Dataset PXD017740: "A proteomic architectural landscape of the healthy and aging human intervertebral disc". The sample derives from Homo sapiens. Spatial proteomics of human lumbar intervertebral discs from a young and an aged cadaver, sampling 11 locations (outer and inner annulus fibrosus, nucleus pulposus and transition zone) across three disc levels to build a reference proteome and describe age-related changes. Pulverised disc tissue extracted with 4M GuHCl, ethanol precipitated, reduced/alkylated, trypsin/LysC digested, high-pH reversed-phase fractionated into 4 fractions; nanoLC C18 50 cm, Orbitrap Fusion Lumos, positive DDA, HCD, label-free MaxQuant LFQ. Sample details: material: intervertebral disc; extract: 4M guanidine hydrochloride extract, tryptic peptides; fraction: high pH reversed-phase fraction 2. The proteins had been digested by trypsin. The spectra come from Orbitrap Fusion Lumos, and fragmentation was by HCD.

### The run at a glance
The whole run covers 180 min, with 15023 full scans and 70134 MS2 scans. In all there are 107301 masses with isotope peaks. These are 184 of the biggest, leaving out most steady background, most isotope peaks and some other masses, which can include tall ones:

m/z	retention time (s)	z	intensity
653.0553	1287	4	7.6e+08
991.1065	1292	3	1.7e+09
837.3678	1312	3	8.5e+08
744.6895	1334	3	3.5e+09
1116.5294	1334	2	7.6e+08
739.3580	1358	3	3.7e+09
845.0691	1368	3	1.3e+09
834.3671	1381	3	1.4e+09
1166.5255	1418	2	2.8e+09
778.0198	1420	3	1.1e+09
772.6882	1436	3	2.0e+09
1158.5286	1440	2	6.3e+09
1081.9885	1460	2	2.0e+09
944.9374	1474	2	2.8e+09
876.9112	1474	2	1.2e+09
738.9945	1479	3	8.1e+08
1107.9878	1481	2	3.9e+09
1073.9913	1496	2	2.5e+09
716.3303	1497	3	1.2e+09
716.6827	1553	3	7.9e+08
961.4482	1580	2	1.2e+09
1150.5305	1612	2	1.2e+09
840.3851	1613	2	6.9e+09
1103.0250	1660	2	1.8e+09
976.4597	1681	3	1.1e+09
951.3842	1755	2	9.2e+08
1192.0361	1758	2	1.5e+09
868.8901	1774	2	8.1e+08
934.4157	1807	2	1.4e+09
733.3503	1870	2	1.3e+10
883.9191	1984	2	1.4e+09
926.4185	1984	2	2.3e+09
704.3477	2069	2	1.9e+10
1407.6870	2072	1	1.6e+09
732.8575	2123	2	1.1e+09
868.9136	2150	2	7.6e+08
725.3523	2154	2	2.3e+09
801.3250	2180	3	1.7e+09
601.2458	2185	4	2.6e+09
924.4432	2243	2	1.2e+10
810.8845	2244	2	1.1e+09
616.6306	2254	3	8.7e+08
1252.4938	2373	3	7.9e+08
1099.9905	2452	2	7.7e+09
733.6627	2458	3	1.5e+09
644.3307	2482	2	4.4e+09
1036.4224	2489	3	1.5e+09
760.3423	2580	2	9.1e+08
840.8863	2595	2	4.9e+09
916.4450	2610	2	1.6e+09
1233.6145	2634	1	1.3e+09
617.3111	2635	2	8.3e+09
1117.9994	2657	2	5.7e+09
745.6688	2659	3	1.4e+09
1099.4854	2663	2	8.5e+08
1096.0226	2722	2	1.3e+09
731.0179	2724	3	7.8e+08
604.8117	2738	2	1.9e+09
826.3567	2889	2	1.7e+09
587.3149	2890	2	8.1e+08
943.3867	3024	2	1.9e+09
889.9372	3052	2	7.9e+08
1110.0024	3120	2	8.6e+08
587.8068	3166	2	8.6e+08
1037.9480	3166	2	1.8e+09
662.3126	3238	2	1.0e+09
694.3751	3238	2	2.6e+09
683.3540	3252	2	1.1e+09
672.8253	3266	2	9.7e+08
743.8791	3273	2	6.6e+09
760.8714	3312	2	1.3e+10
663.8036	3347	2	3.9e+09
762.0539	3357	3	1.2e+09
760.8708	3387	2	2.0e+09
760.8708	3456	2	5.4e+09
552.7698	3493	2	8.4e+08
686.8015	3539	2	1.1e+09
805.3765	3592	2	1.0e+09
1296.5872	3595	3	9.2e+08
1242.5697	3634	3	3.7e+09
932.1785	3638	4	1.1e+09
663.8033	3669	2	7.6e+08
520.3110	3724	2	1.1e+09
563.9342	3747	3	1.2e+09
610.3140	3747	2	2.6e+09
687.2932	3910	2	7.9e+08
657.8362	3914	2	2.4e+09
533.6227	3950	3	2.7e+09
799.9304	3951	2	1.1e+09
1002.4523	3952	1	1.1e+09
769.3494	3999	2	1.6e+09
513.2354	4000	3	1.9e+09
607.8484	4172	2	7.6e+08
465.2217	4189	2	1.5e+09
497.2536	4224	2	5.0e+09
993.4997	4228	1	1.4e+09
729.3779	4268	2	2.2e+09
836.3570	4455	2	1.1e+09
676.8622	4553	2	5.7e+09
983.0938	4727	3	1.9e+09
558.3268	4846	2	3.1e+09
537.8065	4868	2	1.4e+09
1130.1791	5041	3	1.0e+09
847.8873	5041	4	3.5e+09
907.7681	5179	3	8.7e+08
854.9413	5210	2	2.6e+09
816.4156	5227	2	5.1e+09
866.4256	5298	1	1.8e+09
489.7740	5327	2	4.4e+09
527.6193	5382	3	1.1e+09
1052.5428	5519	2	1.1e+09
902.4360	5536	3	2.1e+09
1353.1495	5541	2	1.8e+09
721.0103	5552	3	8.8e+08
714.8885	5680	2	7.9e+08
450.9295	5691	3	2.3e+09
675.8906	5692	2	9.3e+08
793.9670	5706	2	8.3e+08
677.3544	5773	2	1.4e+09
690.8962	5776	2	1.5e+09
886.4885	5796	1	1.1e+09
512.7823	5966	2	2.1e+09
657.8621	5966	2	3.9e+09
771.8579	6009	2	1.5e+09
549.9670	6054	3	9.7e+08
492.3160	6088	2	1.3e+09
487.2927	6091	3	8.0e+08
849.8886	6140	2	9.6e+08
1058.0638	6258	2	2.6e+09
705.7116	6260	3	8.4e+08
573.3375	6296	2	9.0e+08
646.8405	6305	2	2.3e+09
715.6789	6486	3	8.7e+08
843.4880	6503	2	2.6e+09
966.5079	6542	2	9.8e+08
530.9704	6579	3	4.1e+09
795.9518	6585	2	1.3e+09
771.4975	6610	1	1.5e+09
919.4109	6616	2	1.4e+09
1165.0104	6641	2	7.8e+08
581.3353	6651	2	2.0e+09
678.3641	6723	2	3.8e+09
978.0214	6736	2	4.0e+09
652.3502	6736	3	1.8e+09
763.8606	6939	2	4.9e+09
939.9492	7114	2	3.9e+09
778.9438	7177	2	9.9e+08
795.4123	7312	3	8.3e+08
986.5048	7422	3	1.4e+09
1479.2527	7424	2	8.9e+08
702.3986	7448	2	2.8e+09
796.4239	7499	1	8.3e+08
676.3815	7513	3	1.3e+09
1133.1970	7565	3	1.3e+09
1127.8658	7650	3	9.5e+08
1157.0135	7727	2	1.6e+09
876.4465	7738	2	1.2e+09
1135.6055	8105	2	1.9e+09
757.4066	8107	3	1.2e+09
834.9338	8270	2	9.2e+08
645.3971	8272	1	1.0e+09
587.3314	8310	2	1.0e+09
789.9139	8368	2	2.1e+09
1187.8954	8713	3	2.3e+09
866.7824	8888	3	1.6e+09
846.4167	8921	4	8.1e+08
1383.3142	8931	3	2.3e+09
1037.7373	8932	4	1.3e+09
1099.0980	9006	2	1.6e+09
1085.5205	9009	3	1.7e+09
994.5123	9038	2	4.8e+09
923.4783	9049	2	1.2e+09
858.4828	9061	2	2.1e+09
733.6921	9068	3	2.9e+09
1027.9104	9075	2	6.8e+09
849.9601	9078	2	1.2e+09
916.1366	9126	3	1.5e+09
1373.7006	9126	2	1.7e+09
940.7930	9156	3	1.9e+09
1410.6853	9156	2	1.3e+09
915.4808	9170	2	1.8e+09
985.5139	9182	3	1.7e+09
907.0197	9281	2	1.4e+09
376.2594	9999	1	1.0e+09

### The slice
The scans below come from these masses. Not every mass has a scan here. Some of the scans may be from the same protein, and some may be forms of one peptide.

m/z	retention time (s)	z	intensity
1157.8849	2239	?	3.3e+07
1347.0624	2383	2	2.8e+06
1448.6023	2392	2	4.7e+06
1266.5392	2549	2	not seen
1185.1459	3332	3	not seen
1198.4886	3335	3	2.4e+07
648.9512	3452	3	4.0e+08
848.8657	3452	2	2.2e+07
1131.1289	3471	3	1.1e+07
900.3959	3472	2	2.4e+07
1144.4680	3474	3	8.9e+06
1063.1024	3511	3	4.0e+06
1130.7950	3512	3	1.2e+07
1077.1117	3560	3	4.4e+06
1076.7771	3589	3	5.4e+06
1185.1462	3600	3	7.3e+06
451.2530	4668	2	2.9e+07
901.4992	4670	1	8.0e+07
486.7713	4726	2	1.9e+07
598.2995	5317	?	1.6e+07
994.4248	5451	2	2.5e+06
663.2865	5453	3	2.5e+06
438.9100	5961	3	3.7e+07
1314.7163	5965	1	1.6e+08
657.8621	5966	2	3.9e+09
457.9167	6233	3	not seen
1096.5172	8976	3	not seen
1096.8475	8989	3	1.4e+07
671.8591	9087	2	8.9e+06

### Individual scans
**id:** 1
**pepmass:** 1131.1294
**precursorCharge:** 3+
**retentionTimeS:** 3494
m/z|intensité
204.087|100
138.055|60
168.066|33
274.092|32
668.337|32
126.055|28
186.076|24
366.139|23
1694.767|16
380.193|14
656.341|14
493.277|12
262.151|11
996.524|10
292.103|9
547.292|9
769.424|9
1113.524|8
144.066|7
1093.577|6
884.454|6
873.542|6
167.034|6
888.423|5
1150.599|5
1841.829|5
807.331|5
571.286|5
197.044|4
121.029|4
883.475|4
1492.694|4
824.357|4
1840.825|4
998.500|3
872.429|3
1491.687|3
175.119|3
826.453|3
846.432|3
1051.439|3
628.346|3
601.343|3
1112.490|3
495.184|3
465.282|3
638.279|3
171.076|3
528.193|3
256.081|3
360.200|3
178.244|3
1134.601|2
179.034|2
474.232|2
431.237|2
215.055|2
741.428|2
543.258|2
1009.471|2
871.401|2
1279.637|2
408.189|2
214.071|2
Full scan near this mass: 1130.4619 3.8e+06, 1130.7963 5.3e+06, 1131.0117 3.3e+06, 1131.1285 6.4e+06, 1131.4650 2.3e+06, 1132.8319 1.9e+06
Best hit: FEN[+1897.6821]QTGFPPPDSR as its M+2 isotope
Reliability: 0.90
Peak identities: ox HexNAc fragment (138.055) | ox HexNAc fragment (144.066) | ox HexNAc-2H2O (168.066) | y1 (175.119) | ox HexNAc-H2O (186.076) | ox HexNAc (204.087) | y2 (262.151) | ox NeuAc-H2O (274.092) | ox NeuAc (292.103) | ox HexHexNAc (366.139) | y4 (474.232) | ox Hex2HexNAc (528.193) | y5 (571.286) | y6 (668.337) | b7-NH3 (807.331) | b7 (824.357) | y8 (872.429) | Y0 (1491.687) | Y0 iso1 (1492.694) | Y1 (1694.767) | Y1+Fuc (1840.825) | Y1+Fuc iso1 (1841.829)

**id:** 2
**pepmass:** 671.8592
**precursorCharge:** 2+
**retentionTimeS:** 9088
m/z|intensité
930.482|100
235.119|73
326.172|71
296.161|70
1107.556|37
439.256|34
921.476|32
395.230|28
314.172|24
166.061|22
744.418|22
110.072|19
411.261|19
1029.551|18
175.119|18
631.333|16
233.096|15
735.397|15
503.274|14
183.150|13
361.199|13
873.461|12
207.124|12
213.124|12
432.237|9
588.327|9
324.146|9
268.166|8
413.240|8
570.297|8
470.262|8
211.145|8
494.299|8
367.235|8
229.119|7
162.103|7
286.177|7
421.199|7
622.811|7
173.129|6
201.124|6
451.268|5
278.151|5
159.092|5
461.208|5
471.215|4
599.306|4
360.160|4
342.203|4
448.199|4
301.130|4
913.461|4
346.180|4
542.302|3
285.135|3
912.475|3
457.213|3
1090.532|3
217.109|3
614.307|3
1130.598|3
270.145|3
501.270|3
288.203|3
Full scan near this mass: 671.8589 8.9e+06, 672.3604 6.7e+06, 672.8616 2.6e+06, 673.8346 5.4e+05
Best hit: [+27.9949]-LATVGELQAAWR
Reliability: 0.90
Peak identities: Imm-W (159.092) | TV-CO internal (173.129) | y1 (175.119) | TV internal (201.124) | b2 (213.124) | a3 (286.177) | b3-H2O (296.161) | b3 (314.172) | y2 (361.199) | b4-H2O (395.230) | b4 (413.240) | y3 (432.237) | b5 (470.262) | y4 (503.274) | b6 (599.306) | y5-NH3 (614.307) | y5 (631.333) | y6 (744.418) | y7 (873.461) | y8-H2O (912.475) | y8-NH3 (913.461) | y8 (930.482) | y9 (1029.551) | y10 (1130.598)

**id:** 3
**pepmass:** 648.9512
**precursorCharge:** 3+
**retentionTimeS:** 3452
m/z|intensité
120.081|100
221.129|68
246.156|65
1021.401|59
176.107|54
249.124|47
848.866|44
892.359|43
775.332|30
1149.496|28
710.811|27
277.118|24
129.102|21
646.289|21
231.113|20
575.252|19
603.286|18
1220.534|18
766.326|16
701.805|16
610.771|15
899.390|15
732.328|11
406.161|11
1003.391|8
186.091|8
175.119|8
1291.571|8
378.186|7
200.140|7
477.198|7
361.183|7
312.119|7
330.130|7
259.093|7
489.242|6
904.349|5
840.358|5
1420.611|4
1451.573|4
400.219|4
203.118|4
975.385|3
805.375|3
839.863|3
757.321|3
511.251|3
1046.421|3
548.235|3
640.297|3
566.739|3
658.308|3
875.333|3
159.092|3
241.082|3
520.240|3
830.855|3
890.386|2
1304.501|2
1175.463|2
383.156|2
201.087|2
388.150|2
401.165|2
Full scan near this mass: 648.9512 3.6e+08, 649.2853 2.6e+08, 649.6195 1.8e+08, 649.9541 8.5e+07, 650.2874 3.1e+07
Best hit: FTFEEAAKEC[+57.0215]ENQDAR
Reliability: 0.99
Peak identities: Imm-F (120.081) | y1 (175.119) | AK internal (200.140) | EA internal (201.087) | a2 (221.129) | b2-H2O (231.113) | EE-H2O internal (241.082) | y2 (246.156) | b2 (249.124) | EE internal (259.093) | FE internal (277.118) | EEA-H2O internal (312.119) | EEA internal (330.130) | y3 (361.183) | b3-H2O (378.186) | FEE-H2O internal (388.150) | EAAK internal (400.219) | EEAA internal (401.165) | FEE internal (406.161) | FEEA internal (477.198) | y4 (489.242) | y9-NH3++ (566.739) | y9++ (575.252) | y5 (603.286) | y10++ (610.771) | y11++ (646.289) | y12-H2O++ (701.805) | y12++ (710.811) | y6 (732.328) | y13-H2O++ (766.326) | y13++ (775.332) | y14-H2O++ (839.863) | y14-NH3++ (840.358) | y14++ (848.866) | y7-NH3 (875.333) | y15-H2O++ (890.386) | y7 (892.359) | y15++ (899.390) | y8-H2O (1003.391) | y8 (1021.401) | y9 (1149.496) | y10 (1220.534) | y11 (1291.571) | y12 (1420.611)

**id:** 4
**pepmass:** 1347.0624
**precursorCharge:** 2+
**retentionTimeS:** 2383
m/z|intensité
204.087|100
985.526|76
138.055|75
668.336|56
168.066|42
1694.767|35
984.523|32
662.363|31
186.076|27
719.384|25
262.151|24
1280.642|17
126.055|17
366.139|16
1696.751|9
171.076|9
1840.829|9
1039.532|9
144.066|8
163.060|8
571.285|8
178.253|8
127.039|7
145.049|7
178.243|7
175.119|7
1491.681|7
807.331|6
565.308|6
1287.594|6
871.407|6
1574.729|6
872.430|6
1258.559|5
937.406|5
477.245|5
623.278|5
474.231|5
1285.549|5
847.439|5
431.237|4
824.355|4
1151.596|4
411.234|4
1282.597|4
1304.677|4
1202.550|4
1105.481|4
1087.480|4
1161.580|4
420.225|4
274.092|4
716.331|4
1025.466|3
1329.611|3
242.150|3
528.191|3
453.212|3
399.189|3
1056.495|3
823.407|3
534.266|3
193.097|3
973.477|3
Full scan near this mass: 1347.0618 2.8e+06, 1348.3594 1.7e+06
Best hit: FEN[+1200.4280]QTGFPPPDSR as its M+1 isotope
Reliability: 0.90
Peak identities: ox HexNAc fragment (138.055) | ox HexNAc fragment (144.066) | ox HexNAc-2H2O (168.066) | y1 (175.119) | ox HexNAc-H2O (186.076) | ox HexNAc (204.087) | y2 (262.151) | ox HexHexNAc (366.139) | y4 (474.231) | ox Hex2HexNAc (528.191) | y5 (571.285) | y6 (668.336) | b7-NH3 (807.331) | b7 (824.355) | y8 (872.430) | y9 (973.477) | Y0 (1491.681) | Y1 (1694.767) | Y1+Fuc (1840.829)

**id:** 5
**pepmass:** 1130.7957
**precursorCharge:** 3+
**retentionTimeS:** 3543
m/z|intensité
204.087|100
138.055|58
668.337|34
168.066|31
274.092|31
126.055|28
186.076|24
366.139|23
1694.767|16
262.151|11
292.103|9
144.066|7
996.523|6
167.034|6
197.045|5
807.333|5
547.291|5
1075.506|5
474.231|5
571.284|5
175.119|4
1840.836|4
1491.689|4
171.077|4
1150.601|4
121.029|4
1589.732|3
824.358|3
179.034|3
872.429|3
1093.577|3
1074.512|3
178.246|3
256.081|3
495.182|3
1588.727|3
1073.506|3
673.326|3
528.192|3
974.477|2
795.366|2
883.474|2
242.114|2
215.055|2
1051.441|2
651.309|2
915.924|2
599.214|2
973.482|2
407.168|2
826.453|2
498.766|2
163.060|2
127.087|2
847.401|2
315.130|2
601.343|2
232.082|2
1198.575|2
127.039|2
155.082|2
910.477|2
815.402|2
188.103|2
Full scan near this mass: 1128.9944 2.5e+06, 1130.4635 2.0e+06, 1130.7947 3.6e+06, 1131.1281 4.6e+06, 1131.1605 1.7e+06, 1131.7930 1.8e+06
Best hit: FEN[+1897.6821]QTGFPPPDSR as its M+1 isotope
Reliability: 0.90
Peak identities: ox HexNAc fragment (138.055) | ox HexNAc fragment (144.066) | ox HexNAc-2H2O (168.066) | y1 (175.119) | ox HexNAc-H2O (186.076) | ox HexNAc (204.087) | y2 (262.151) | ox NeuAc-H2O (274.092) | ox NeuAc (292.103) | ox HexHexNAc (366.139) | y4 (474.231) | ox Hex2HexNAc (528.192) | y5 (571.284) | y6-NH3 (651.309) | y6 (668.337) | b7-NH3 (807.333) | y7 (815.402) | b7 (824.358) | y8 (872.429) | y9 (973.482) | y9 iso1 (974.477) | Y0 (1491.689) | Y1 (1694.767) | Y1+Fuc (1840.836)

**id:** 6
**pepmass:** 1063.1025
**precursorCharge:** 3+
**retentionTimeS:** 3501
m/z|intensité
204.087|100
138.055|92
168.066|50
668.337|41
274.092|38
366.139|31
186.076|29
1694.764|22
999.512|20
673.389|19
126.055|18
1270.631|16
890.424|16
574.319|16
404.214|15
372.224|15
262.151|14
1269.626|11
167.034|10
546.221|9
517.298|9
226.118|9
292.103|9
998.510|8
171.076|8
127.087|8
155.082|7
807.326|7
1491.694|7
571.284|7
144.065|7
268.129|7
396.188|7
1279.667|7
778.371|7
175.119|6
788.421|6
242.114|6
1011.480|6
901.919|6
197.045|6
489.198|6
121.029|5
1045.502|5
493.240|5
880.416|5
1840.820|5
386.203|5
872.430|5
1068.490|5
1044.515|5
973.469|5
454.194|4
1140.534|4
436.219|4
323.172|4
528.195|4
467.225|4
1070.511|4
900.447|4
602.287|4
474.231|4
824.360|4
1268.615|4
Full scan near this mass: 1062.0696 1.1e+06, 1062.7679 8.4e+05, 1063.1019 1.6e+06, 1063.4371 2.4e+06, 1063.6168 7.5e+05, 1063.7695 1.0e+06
Best hit: FEN[+1694.6027]QTGFPPPDSR as its M+1 isotope
Reliability: 0.90
Peak identities: ox HexNAc fragment (138.055) | ox HexNAc fragment (144.065) | ox HexNAc-2H2O (168.066) | y1 (175.119) | ox HexNAc-H2O (186.076) | ox HexNAc (204.087) | y2 (262.151) | ox NeuAc-H2O (274.092) | ox NeuAc (292.103) | ox HexHexNAc (366.139) | y4 (474.231) | ox Hex2HexNAc (528.195) | y5 (571.284) | y6 (668.337) | b7-NH3 (807.326) | b7 (824.360) | y8 (872.430) | y9 (973.469) | Y0 (1491.694) | Y1 (1694.764) | Y1+Fuc (1840.820)

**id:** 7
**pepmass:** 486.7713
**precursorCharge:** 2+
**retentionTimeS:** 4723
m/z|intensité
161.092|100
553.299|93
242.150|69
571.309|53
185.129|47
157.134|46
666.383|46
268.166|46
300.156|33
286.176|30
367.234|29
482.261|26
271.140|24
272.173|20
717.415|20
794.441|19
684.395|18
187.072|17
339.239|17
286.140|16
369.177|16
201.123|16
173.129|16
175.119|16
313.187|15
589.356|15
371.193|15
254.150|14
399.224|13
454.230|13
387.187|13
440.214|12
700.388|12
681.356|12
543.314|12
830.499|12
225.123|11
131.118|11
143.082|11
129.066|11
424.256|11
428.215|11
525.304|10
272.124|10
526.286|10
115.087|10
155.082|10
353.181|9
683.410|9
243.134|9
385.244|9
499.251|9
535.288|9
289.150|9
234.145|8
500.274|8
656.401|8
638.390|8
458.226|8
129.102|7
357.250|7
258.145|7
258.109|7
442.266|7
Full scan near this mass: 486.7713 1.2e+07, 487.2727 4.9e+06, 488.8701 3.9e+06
Best hit: LATVGELQAA
Reliability: 0.99
Peak identities: y2-H2O (143.082) | a2 (157.134) | y2 (161.092) | TV-CO internal (173.129) | b2 (185.129) | GE internal (187.072) | TV internal (201.123) | EL-H2O internal (225.123) | LQ internal (242.150) | EL internal (243.134) | TVG internal (258.145) | b3-H2O (268.166) | y3-H2O (271.140) | y3-NH3 (272.124) | VGE internal (286.140) | b3 (286.176) | y3 (289.150) | GEL internal (300.156) | LQA internal (313.187) | ELQ-H2O internal (353.181) | a4 (357.250) | b4-H2O (367.234) | ELQ internal (371.193) | b4 (385.244) | TVGE internal (387.187) | VGEL internal (399.224) | b5-H2O (424.256) | GELQ internal (428.215) | b5 (442.266) | a6 (543.314) | b6-H2O (553.299) | b6 (571.309) | a7 (656.401) | b7-H2O (666.383) | b7 (684.395) | b8-H2O (794.441)

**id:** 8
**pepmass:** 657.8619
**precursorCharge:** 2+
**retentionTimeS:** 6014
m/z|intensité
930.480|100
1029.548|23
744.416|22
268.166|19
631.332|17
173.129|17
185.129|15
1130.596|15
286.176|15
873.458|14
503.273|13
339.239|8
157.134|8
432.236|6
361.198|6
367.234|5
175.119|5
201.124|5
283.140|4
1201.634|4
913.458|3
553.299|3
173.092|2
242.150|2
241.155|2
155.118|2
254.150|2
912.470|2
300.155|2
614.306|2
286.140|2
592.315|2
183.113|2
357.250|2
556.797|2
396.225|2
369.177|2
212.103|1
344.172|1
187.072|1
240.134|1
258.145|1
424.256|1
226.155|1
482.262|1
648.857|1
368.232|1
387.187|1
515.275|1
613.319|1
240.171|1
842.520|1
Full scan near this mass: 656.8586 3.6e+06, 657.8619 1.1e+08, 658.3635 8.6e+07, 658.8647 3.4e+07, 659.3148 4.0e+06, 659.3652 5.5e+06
Against scan 2, this peptide measures about 27.99 Da lighter. Shared peaks include scan 2's y3, y4, y5, y6, y7, y8, y9 and y10. Shifted by that mass: that scan's b2 to 185.129, b3 to 286.176.
Best hit: LATVGELQAAWR
Reliability: 0.99
Peak identities: a2 (157.134) | AT internal (173.092) | TV-CO internal (173.129) | y1 (175.119) | TV-H2O internal (183.113) | b2 (185.129) | GE internal (187.072) | TV internal (201.124) | TVG-H2O internal (240.134) | LQ internal (242.150) | TVG internal (258.145) | b3-H2O (268.166) | VGE internal (286.140) | b3 (286.176) | GEL internal (300.155) | y2-NH3 (344.172) | y2 (361.198) | b4-H2O (367.234) | TVGE internal (387.187) | b5-H2O (424.256) | y3 (432.236) | y4 (503.273) | y9++ (515.275) | b6-H2O (553.299) | y10-H2O++ (556.797) | y11-H2O++ (592.315) | y5-NH3 (614.306) | y5 (631.332) | precursor-H2O++ (648.857) | y6 (744.416) | y7 (873.458) | y8-H2O (912.470) | y8-NH3 (913.458) | y8 (930.480) | y9 (1029.548) | y10 (1130.596) | y11 (1201.634)

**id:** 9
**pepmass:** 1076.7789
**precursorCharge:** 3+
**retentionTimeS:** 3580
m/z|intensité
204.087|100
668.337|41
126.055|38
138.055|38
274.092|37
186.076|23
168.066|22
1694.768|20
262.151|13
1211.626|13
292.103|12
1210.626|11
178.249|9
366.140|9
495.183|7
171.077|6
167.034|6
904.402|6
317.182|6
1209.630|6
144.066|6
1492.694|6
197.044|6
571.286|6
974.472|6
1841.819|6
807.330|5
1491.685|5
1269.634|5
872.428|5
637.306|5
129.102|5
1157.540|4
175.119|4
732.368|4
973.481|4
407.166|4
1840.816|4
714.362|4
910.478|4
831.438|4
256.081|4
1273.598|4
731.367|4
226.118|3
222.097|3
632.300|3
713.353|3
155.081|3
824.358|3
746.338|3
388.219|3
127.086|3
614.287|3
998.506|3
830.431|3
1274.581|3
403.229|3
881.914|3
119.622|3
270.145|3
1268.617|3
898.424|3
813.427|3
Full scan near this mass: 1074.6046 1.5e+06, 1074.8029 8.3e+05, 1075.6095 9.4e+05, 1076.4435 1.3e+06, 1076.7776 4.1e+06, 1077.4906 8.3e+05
Best hit: FEN[+1735.6293]QTGFPPPDSR as its M+1 isotope
Reliability: 0.90
Peak identities: ox HexNAc fragment (138.055) | ox HexNAc fragment (144.066) | ox HexNAc-2H2O (168.066) | y1 (175.119) | ox HexNAc-H2O (186.076) | ox HexNAc (204.087) | y2 (262.151) | ox NeuAc-H2O (274.092) | ox NeuAc (292.103) | ox HexHexNAc (366.140) | y5 (571.286) | y6 (668.337) | b7-NH3 (807.330) | b7 (824.358) | y8 (872.428) | y9 (973.481) | Y0 (1491.685) | Y0 iso1 (1492.694) | Y1 (1694.768) | Y1+Fuc (1840.816) | Y1+Fuc iso1 (1841.819)

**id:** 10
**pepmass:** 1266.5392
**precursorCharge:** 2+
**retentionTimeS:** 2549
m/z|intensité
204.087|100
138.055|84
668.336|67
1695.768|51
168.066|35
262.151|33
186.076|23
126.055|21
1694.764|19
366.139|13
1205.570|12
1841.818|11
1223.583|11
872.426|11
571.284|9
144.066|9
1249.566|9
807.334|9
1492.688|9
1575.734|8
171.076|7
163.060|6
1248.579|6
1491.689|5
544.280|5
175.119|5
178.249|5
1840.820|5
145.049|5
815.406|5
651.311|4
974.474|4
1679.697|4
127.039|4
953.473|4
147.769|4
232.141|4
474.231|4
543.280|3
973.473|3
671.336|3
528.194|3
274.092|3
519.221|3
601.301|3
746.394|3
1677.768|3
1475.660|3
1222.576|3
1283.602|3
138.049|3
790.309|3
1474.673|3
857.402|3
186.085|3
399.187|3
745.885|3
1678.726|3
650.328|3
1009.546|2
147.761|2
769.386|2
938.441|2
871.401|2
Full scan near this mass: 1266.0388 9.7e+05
Best hit: FEN[+1038.3751]QTGFPPPDSR as its M+2 isotope
Reliability: 0.90
Peak identities: ox HexNAc fragment (138.055) | ox HexNAc fragment (144.066) | ox HexNAc-2H2O (168.066) | y1 (175.119) | ox HexNAc-H2O (186.076) | ox HexNAc (204.087) | y2 (262.151) | ox HexHexNAc (366.139) | y4 (474.231) | b4 (519.221) | ox Hex2HexNAc (528.194) | y5 (571.284) | y6-H2O (650.328) | y6-NH3 (651.311) | y6 (668.336) | b7-NH3 (807.334) | y7 (815.406) | y8 (872.426) | y9 (973.473) | y9 iso1 (974.474) | Y0 (1491.689) | Y0 iso1 (1492.688) | Y1 (1694.764) | Y1 iso1 (1695.768) | Y1+Fuc (1840.820) | Y1+Fuc iso1 (1841.818)

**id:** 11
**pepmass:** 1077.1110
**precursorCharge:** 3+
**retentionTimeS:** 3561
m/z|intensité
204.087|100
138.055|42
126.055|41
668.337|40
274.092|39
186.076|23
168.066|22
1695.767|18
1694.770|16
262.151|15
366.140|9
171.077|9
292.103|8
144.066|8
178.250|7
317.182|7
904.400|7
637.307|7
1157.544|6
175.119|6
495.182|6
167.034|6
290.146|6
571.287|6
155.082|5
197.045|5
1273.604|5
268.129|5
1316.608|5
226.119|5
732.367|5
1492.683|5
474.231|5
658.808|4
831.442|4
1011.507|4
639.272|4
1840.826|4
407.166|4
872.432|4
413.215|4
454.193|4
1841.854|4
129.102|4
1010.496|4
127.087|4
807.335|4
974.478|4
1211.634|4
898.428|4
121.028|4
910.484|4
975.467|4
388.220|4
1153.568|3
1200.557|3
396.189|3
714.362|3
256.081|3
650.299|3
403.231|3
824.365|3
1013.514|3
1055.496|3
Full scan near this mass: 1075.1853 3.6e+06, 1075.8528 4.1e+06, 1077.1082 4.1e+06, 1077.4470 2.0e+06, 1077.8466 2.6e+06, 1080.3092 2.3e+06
Best hit: FEN[+1735.6293]QTGFPPPDSR as its M+2 isotope
Reliability: 0.90
Peak identities: ox HexNAc fragment (138.055) | ox HexNAc fragment (144.066) | ox HexNAc-2H2O (168.066) | y1 (175.119) | ox HexNAc-H2O (186.076) | ox HexNAc (204.087) | y2 (262.151) | ox NeuAc-H2O (274.092) | ox NeuAc (292.103) | ox HexHexNAc (366.140) | y4 (474.231) | y5 (571.287) | y6 (668.337) | b7-NH3 (807.335) | b7 (824.365) | y8 (872.432) | Y1 (1694.770) | Y1 iso1 (1695.767) | Y1+Fuc (1840.826)

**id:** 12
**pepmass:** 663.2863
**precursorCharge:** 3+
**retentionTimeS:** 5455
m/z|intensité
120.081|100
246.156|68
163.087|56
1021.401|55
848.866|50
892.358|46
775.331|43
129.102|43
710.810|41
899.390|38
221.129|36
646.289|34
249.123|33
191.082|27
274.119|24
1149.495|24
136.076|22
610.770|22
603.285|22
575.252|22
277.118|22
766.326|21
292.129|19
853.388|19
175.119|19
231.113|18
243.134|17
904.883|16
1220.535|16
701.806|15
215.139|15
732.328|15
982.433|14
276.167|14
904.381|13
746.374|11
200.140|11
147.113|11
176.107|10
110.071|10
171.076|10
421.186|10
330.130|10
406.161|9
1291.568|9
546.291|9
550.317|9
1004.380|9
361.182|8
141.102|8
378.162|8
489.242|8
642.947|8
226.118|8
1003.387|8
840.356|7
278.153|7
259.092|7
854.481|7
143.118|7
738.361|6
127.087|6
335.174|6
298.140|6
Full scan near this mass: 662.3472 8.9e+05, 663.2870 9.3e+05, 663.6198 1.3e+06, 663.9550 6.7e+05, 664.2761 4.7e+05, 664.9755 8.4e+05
Compared with scan 3, this peptide measures about 43.01 Da heavier. Shared peaks include scan 3's y10, y10++, y11, y11++, y12++, y13++, y14++ and y15++. Shifted by that mass: scan 3's b2 to 292.129.
Best hit: [+43.0058]-FTFEEAAKEC[+57.0215]ENQDAR
Reliability: 0.85
Peak identities: Imm-F (120.081) | a1 (163.087) | y1 (175.119) | b1 (191.082) | AK internal (200.140) | TF-CO internal (221.129) | TF-H2O internal (231.113) | y2 (246.156) | TF internal (249.123) | EE internal (259.092) | b2-H2O (274.119) | FE internal (277.118) | b2 (292.129) | EEA internal (330.130) | y3 (361.182) | FEE internal (406.161) | b3-H2O (421.186) | y4 (489.242) | y9++ (575.252) | y5 (603.285) | y10++ (610.770) | y11++ (646.289) | y12-H2O++ (701.806) | y12++ (710.810) | y6 (732.328) | y13-H2O++ (766.326) | y13++ (775.331) | y14-NH3++ (840.356) | y14++ (848.866) | y7 (892.358) | y15++ (899.390) | y8-H2O (1003.387) | y8-NH3 (1004.380) | y8 (1021.401) | y9 (1149.495) | y10 (1220.535) | y11 (1291.568)

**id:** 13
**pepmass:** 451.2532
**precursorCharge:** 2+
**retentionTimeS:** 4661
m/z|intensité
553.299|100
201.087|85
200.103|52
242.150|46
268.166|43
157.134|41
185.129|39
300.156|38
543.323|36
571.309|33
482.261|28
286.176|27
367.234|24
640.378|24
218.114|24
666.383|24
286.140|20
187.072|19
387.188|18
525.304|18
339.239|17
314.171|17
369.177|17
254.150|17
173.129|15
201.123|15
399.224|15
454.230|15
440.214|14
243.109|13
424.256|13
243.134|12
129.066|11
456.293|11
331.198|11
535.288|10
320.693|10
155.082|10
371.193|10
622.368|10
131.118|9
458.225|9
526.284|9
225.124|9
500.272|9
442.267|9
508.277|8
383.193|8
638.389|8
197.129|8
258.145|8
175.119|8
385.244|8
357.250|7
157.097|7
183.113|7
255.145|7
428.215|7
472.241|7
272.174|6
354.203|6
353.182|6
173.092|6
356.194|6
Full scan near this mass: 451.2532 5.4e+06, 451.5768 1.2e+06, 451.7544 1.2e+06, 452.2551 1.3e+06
Relative to scan 7, this peptide measures about 71.04 Da lighter. Shared peaks include that scan's b2, b3, b4, b5 and b6. Shifted by that mass: scan 7's y3 to 218.114 (y2 here).
Best hit: LATVGELQA
Reliability: 0.99
Peak identities: AT-H2O internal (155.082) | VG internal (157.097) | a2 (157.134) | AT internal (173.092) | TV-CO internal (173.129) | TV-H2O internal (183.113) | b2 (185.129) | GE internal (187.072) | y2-H2O (200.103) | y2-NH3 (201.087) | TV internal (201.123) | y2 (218.114) | EL-H2O internal (225.124) | LQ internal (242.150) | EL internal (243.134) | TVG internal (258.145) | b3-H2O (268.166) | VGE internal (286.140) | b3 (286.176) | GEL internal (300.156) | y3-NH3 (314.171) | y3 (331.198) | ELQ-H2O internal (353.182) | a4 (357.250) | b4-H2O (367.234) | ELQ internal (371.193) | b4 (385.244) | TVGE internal (387.188) | VGEL internal (399.224) | b5-H2O (424.256) | GELQ internal (428.215) | b5 (442.267) | b6-H2O (553.299) | b6 (571.309) | b7-H2O (666.383)

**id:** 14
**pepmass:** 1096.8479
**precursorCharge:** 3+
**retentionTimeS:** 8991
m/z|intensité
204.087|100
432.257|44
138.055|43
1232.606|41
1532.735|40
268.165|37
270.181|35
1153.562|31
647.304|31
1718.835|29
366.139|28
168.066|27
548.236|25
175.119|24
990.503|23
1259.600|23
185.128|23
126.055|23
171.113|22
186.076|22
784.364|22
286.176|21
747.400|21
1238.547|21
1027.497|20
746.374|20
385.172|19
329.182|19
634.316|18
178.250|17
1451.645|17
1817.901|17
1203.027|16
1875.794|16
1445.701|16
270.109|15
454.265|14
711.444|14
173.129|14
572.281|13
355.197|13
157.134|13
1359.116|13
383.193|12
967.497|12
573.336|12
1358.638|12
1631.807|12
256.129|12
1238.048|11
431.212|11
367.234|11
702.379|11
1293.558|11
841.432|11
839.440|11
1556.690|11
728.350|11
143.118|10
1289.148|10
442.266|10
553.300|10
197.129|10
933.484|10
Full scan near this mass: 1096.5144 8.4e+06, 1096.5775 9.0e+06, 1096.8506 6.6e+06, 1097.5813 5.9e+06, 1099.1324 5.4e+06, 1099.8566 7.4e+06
Best hit: LATVGELQAAWRN[+0.9840]GFDQC[+57.0215]DYGWLSDASVR as its M+2 isotope
Reliability: 0.90
Peak identities: a2 (157.134) | y1 (175.119) | b2 (185.128) | b3-H2O (268.165) | b3 (286.176) | ATVG internal (329.182) | b4-H2O (367.234) | y4 (432.257) | b5 (442.266) | b6-H2O (553.300) | y6 (634.316) | y7 (747.400) | y8 (933.484) | y9 (990.503) | y10 (1153.562) | y21++ (1238.048) | y21++ iso1 (1238.547) | y22-NH3++ (1293.558) | y25++ (1451.645) | y13 (1556.690) | y16 (1875.794)

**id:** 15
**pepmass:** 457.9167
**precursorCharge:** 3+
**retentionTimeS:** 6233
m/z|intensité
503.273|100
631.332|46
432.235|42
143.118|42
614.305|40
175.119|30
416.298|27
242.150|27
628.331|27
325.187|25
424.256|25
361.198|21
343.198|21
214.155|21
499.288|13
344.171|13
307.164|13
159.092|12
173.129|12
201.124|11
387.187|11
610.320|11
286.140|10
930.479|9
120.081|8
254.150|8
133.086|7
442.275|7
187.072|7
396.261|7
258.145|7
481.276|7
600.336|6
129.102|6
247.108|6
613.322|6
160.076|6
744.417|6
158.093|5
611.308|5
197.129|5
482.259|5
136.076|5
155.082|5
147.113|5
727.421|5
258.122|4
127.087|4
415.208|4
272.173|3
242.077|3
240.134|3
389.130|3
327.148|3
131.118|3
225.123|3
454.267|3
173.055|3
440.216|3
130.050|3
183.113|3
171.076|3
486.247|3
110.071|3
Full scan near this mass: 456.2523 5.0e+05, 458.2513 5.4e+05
Relative to scan 8, the neutral mass is about 57.02 Da heavier. The peaks in common include that scan's y1, y2, y3, y4, y5, y6 and y8. Moved by the same mass: that scan's b2 to 242.150, b3 to 343.198.
Best hit: [+57.0215]-LATVGELQAAWR
Reliability: 0.75
Peak identities: a1 (143.118) | y1-NH3 (158.093) | Imm-W (159.092) | TV-CO internal (173.129) | y1 (175.119) | TV-H2O internal (183.113) | GE internal (187.072) | TV internal (201.124) | a2 (214.155) | TVG-H2O internal (240.134) | b2 (242.150) | AW internal (258.122) | TVG internal (258.145) | VGE internal (286.140) | b3-H2O (325.187) | b3 (343.198) | y2-NH3 (344.171) | y2 (361.198) | TVGE internal (387.187) | y3-NH3 (415.208) | b4-H2O (424.256) | y3 (432.235) | b5-H2O (481.276) | y4-NH3 (486.247) | b5 (499.288) | y4 (503.273) | a6 (600.336) | b6-H2O (610.320) | y5-NH3 (614.305) | b6 (628.331) | y5 (631.332) | y6 (744.417) | y8 (930.479)

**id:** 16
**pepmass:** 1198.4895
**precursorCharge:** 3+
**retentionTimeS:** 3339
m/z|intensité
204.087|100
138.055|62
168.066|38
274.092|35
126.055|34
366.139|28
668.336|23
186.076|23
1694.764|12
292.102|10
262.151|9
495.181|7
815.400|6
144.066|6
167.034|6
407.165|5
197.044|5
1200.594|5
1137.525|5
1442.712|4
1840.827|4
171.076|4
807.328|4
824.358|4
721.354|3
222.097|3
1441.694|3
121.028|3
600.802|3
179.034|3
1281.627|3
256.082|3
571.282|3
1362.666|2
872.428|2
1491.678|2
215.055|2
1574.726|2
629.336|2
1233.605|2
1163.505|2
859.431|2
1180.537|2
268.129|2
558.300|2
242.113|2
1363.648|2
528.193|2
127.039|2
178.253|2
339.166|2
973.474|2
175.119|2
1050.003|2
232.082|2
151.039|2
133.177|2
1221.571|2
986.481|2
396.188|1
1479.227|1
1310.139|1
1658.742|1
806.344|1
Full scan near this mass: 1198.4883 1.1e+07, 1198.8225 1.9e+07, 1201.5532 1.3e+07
Best hit: FEN[+2100.7615]QTGFPPPDSR as its M+1 isotope
Reliability: 0.90
Peak identities: ox HexNAc fragment (138.055) | ox HexNAc fragment (144.066) | ox HexNAc-2H2O (168.066) | y1 (175.119) | ox HexNAc-H2O (186.076) | ox HexNAc (204.087) | y2 (262.151) | ox NeuAc-H2O (274.092) | ox NeuAc (292.102) | ox HexHexNAc (366.139) | ox Hex2HexNAc (528.193) | y5 (571.282) | y6 (668.336) | b7-H2O (806.344) | b7-NH3 (807.328) | y7 (815.400) | b7 (824.358) | y8 (872.428) | y9 (973.474) | Y0 (1491.678) | Y1 (1694.764) | Y1+Fuc (1840.827)

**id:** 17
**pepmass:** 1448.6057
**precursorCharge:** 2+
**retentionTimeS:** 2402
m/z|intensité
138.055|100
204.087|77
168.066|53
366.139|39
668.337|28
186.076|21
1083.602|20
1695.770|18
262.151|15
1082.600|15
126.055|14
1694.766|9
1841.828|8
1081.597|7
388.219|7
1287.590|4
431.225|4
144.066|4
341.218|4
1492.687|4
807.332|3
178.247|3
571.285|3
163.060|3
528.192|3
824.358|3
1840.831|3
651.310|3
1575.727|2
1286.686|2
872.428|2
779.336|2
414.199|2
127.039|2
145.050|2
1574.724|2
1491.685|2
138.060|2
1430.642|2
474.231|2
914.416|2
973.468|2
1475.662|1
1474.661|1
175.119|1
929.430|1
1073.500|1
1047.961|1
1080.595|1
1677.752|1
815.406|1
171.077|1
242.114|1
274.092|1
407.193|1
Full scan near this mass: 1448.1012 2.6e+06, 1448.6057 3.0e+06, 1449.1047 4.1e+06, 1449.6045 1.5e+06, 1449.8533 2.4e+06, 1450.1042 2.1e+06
Best hit: FEN[+1403.5073]QTGFPPPDSR as its M+1 isotope
Reliability: 0.90
Peak identities: ox HexNAc fragment (138.055) | ox HexNAc fragment (144.066) | ox HexNAc-2H2O (168.066) | y1 (175.119) | ox HexNAc-H2O (186.076) | ox HexNAc (204.087) | y2 (262.151) | ox HexHexNAc (366.139) | PPPD internal (407.193) | y4 (474.231) | ox Hex2HexNAc (528.192) | y5 (571.285) | y6-NH3 (651.310) | y6 (668.337) | b7-NH3 (807.332) | y7 (815.406) | b7 (824.358) | y8 (872.428) | y9 (973.468) | Y0 (1491.685) | Y0 iso1 (1492.687) | Y1 (1694.766) | Y1 iso1 (1695.770) | Y1+Fuc (1840.831) | Y1+Fuc iso1 (1841.828)

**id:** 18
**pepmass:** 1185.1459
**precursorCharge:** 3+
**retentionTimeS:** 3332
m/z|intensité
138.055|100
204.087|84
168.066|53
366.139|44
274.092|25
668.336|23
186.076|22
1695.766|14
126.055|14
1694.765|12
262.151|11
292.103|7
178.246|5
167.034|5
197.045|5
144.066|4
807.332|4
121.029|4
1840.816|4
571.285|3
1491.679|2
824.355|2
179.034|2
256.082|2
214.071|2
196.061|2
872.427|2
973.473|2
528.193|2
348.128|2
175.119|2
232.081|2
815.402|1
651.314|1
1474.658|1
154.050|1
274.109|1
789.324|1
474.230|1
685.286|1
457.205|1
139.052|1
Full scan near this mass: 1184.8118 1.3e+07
Best hit: FEN[+2059.7349]QTGFPPPDSR as its M+2 isotope
Reliability: 0.90
Peak identities: ox HexNAc fragment (138.055) | ox HexNAc fragment (144.066) | ox HexNAc-2H2O (168.066) | y1 (175.119) | ox HexNAc-H2O (186.076) | ox HexNAc (204.087) | y2 (262.151) | ox NeuAc-H2O (274.092) | ox NeuAc (292.103) | ox HexHexNAc (366.139) | y4-NH3 (457.205) | y4 (474.230) | ox Hex2HexNAc (528.193) | y5 (571.285) | y6-NH3 (651.314) | y6 (668.336) | b7-NH3 (807.332) | y7 (815.402) | b7 (824.355) | y8 (872.427) | y9 (973.473) | Y0 (1491.679) | Y1 (1694.765) | Y1 iso1 (1695.766) | Y1+Fuc (1840.816)

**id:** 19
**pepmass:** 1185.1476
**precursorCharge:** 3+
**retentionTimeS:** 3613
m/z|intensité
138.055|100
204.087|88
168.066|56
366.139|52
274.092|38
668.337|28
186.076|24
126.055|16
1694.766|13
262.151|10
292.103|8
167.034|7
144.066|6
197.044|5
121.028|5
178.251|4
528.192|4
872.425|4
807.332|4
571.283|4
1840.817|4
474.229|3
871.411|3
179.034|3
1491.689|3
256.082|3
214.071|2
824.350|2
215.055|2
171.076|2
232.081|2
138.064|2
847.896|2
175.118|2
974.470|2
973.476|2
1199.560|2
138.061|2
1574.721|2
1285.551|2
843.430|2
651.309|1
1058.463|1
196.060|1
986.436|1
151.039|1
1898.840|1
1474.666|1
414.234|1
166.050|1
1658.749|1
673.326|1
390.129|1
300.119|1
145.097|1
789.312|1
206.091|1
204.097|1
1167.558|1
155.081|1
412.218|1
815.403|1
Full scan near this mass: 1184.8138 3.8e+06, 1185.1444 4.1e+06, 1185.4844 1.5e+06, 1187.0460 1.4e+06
Best hit: FEN[+2059.7349]QTGFPPPDSR as its M+2 isotope
Reliability: 0.90
Peak identities: ox HexNAc fragment (138.055) | ox HexNAc fragment (144.066) | ox HexNAc-2H2O (168.066) | y1 (175.118) | ox HexNAc-H2O (186.076) | ox HexNAc (204.087) | y2 (262.151) | ox NeuAc-H2O (274.092) | ox NeuAc (292.103) | PDS internal (300.119) | ox HexHexNAc (366.139) | y4 (474.229) | ox Hex2HexNAc (528.192) | y5 (571.283) | y6-NH3 (651.309) | y6 (668.337) | b7-NH3 (807.332) | y7 (815.403) | b7 (824.350) | Y1++ (847.896) | y8 (872.425) | y9 (973.476) | Y0 (1491.689) | Y1 (1694.766) | Y1+Fuc (1840.817)

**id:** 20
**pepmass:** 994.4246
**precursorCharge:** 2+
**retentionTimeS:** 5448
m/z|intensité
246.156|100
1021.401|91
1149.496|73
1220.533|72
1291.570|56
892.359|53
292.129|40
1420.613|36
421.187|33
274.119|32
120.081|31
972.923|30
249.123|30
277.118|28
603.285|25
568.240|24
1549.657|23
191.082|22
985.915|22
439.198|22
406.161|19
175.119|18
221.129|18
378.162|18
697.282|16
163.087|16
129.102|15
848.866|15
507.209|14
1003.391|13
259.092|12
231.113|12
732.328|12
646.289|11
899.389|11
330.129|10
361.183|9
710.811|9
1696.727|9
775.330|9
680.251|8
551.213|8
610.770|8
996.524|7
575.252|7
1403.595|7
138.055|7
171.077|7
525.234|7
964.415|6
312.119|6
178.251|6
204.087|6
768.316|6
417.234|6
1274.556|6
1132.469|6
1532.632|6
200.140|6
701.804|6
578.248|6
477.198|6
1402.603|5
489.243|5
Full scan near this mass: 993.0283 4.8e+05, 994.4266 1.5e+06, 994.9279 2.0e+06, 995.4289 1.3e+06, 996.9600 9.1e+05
Same neutral mass as scan 12, in a different charge state and at about the same time. The peaks in common include scan 12's y10, y10++, y11, y11++, y12++, y13++, y14++ and y15++.
Best hit: [+43.0058]-FTFEEAAKEC[+57.0215]ENQDAR
Reliability: 0.90
Peak identities: Imm-F (120.081) | a1 (163.087) | y1 (175.119) | b1 (191.082) | AK internal (200.140) | TF-CO internal (221.129) | TF-H2O internal (231.113) | y2 (246.156) | TF internal (249.123) | EE internal (259.092) | b2-H2O (274.119) | FE internal (277.118) | b2 (292.129) | EEA-H2O internal (312.119) | EEA internal (330.129) | y3 (361.183) | FEE internal (406.161) | b3-H2O (421.187) | b3 (439.198) | FEEA internal (477.198) | y4 (489.243) | TFEE internal (507.209) | b4 (568.240) | y9++ (575.252) | y5 (603.285) | y10++ (610.770) | y11++ (646.289) | b5 (697.282) | y12-H2O++ (701.804) | y12++ (710.811) | y6 (732.328) | b6 (768.316) | y13++ (775.330) | y14++ (848.866) | y7 (892.359) | y15++ (899.389) | precursor-NH3++ (985.915) | y8-H2O (1003.391) | y8 (1021.401) | y9-NH3 (1132.469) | y9 (1149.496) | y10 (1220.533) | y11 (1291.570) | y12-H2O (1402.603) | y12-NH3 (1403.595) | y12 (1420.613) | y13-NH3 (1532.632) | y13 (1549.657) | y14 (1696.727)

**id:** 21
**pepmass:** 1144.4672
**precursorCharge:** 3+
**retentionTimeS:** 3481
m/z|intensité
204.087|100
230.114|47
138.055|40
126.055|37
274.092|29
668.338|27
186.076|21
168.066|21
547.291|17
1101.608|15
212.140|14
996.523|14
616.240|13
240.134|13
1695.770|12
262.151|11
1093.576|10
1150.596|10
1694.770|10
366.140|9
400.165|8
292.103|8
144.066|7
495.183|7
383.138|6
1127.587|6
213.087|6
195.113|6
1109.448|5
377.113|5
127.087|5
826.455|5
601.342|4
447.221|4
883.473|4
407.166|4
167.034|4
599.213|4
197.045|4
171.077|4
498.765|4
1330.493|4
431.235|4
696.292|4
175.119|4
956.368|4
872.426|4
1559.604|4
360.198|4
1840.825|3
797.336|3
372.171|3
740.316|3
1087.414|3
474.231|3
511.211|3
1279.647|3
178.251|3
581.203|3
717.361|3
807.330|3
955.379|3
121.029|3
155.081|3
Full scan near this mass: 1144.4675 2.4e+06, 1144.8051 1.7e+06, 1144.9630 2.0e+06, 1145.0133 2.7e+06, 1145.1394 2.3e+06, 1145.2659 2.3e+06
Best hit: FEN[+1938.7087]QTGFPPPDSR as its M+1 isotope
Reliability: 0.90
Peak identities: ox HexNAc fragment (138.055) | ox HexNAc fragment (144.066) | ox HexNAc-2H2O (168.066) | y1 (175.119) | ox HexNAc-H2O (186.076) | PP internal (195.113) | ox HexNAc (204.087) | PD internal (213.087) | QT internal (230.114) | y2 (262.151) | ox NeuAc-H2O (274.092) | ox NeuAc (292.103) | ox HexHexNAc (366.140) | y4 (474.231) | y6 (668.338) | b7-NH3 (807.330) | y8 (872.426) | Y1 (1694.770) | Y1 iso1 (1695.770) | Y1+Fuc (1840.825)

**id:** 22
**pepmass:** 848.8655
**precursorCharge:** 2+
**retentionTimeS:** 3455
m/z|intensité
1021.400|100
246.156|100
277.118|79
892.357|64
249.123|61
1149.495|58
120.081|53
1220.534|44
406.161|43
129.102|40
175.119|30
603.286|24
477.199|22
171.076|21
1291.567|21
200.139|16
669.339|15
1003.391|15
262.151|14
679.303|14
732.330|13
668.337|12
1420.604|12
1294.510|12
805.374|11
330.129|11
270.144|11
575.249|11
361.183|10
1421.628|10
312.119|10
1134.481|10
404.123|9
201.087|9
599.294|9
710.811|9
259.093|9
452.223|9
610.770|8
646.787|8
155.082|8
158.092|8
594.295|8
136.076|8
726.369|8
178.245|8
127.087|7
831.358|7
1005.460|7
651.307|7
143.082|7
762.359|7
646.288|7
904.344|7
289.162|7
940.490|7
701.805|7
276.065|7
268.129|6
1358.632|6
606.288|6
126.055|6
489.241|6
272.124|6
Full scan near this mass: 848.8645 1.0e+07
Against scan 3, the neutral mass is about 248.12 Da lighter. The two peak together, so the shorter may have broken off the longer in the ion source. Recurring here: that scan's y9, y9++, y10, y10++, y11, y11++, y12 and y12++.
Best hit: FEEAAKEC[+57.0215]ENQDAR
Reliability: 0.99
Peak identities: Imm-F (120.081) | AA internal (143.082) | y1-NH3 (158.092) | y1 (175.119) | AK internal (200.139) | EA internal (201.087) | y2 (246.156) | a2 (249.123) | EE internal (259.093) | EAA internal (272.124) | b2 (277.118) | EEA-H2O internal (312.119) | EEA internal (330.129) | y3 (361.183) | C[+57.0215]EN internal (404.123) | b3 (406.161) | b4 (477.199) | y4 (489.241) | y9++ (575.249) | y5 (603.286) | y10++ (610.770) | y11++ (646.288) | y11++ iso1 (646.787) | y12-H2O++ (701.805) | y12++ (710.811) | y6 (732.330) | b7 (805.374) | y7 (892.357) | y8-H2O (1003.391) | y8 (1021.400) | y9 (1149.495) | y10 (1220.534) | y11 (1291.567) | y12 (1420.604)

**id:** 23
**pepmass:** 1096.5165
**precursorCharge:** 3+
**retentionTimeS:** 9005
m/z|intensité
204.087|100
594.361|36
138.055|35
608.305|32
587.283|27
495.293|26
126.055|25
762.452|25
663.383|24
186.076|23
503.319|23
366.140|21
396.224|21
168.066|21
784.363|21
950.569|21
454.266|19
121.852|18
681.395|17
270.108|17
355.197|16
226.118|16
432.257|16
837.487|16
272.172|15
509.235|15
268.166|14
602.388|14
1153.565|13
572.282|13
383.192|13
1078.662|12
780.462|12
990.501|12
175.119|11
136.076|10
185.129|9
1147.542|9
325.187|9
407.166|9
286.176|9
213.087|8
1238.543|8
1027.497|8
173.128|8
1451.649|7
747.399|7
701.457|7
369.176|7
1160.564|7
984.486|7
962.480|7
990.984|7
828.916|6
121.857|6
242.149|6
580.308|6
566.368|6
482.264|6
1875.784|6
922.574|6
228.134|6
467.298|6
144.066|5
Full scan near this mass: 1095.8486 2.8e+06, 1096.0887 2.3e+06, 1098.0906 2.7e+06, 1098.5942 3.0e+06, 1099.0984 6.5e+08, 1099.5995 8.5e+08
Best hit: LATVGELQAAWRN[+0.9840]GFDQC[+57.0215]DYGWLSDASVR as its M+1 isotope
Reliability: 0.80
Peak identities: Imm-Y (136.076) | y1 (175.119) | b2 (185.129) | b3-H2O (268.166) | b3 (286.176) | y4 (432.257) | y7 (747.399) | y9 (990.501) | y10 (1153.565) | y25++ (1451.649) | y16 (1875.784)

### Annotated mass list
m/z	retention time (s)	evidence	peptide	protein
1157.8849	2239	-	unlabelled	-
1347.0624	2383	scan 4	FEN[+1200.4280]QTGFPPPDSR as its M+1 isotope	VCAN
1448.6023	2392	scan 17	FEN[+1403.5073]QTGFPPPDSR as its M+1 isotope	VCAN
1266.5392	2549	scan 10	FEN[+1038.3751]QTGFPPPDSR as its M+2 isotope	VCAN
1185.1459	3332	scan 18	FEN[+2059.7349]QTGFPPPDSR as its M+2 isotope	VCAN
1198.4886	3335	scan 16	FEN[+2100.7615]QTGFPPPDSR as its M+1 isotope	VCAN
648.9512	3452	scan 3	FTFEEAAKEC[+57.0215]ENQDAR	VCAN
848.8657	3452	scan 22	FEEAAKEC[+57.0215]ENQDAR	VCAN
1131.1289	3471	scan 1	FEN[+1897.6821]QTGFPPPDSR as its M+2 isotope	VCAN
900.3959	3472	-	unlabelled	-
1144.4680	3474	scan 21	FEN[+1938.7087]QTGFPPPDSR as its M+1 isotope	VCAN
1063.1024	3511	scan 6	FEN[+1694.6027]QTGFPPPDSR as its M+1 isotope	VCAN
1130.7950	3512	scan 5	FEN[+1897.6821]QTGFPPPDSR as its M+1 isotope	VCAN
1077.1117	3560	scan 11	FEN[+1735.6293]QTGFPPPDSR as its M+2 isotope	VCAN
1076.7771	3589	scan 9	FEN[+1735.6293]QTGFPPPDSR as its M+1 isotope	VCAN
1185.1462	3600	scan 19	FEN[+2059.7349]QTGFPPPDSR as its M+2 isotope	VCAN
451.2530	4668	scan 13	LATVGELQA	VCAN
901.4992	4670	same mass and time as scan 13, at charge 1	LATVGELQA	VCAN
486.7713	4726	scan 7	LATVGELQAA	VCAN
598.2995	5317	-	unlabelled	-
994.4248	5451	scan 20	[+43.0058]-FTFEEAAKEC[+57.0215]ENQDAR	VCAN
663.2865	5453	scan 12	[+43.0058]-FTFEEAAKEC[+57.0215]ENQDAR	VCAN
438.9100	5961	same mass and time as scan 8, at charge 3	LATVGELQAAWR	VCAN
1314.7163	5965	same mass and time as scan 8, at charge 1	LATVGELQAAWR	VCAN
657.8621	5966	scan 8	LATVGELQAAWR	VCAN
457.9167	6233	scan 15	[+57.0215]-LATVGELQAAWR (uncertain)	VCAN, if the peptide is right
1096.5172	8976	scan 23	LATVGELQAAWRN[+0.9840]GFDQC[+57.0215]DYGWLSDASVR as its M+1 isotope (uncertain)	VCAN, if the peptide is right
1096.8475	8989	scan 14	LATVGELQAAWRN[+0.9840]GFDQC[+57.0215]DYGWLSDASVR as its M+2 isotope	VCAN
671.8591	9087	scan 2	[+27.9949]-LATVGELQAAWR	VCAN

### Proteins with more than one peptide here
- Scans 1, 2, 3, 4, 5, 6, 7, 8, 9, 10, 11, 12, 13, 14, 16, 17, 18, 19, 20, 21 and 22: 7 peptides of Versican core protein (VCAN, P13611). These scans cover residues 261-305 and 328-340 of its 3396 residues. Scans 15 and 23 may belong here too.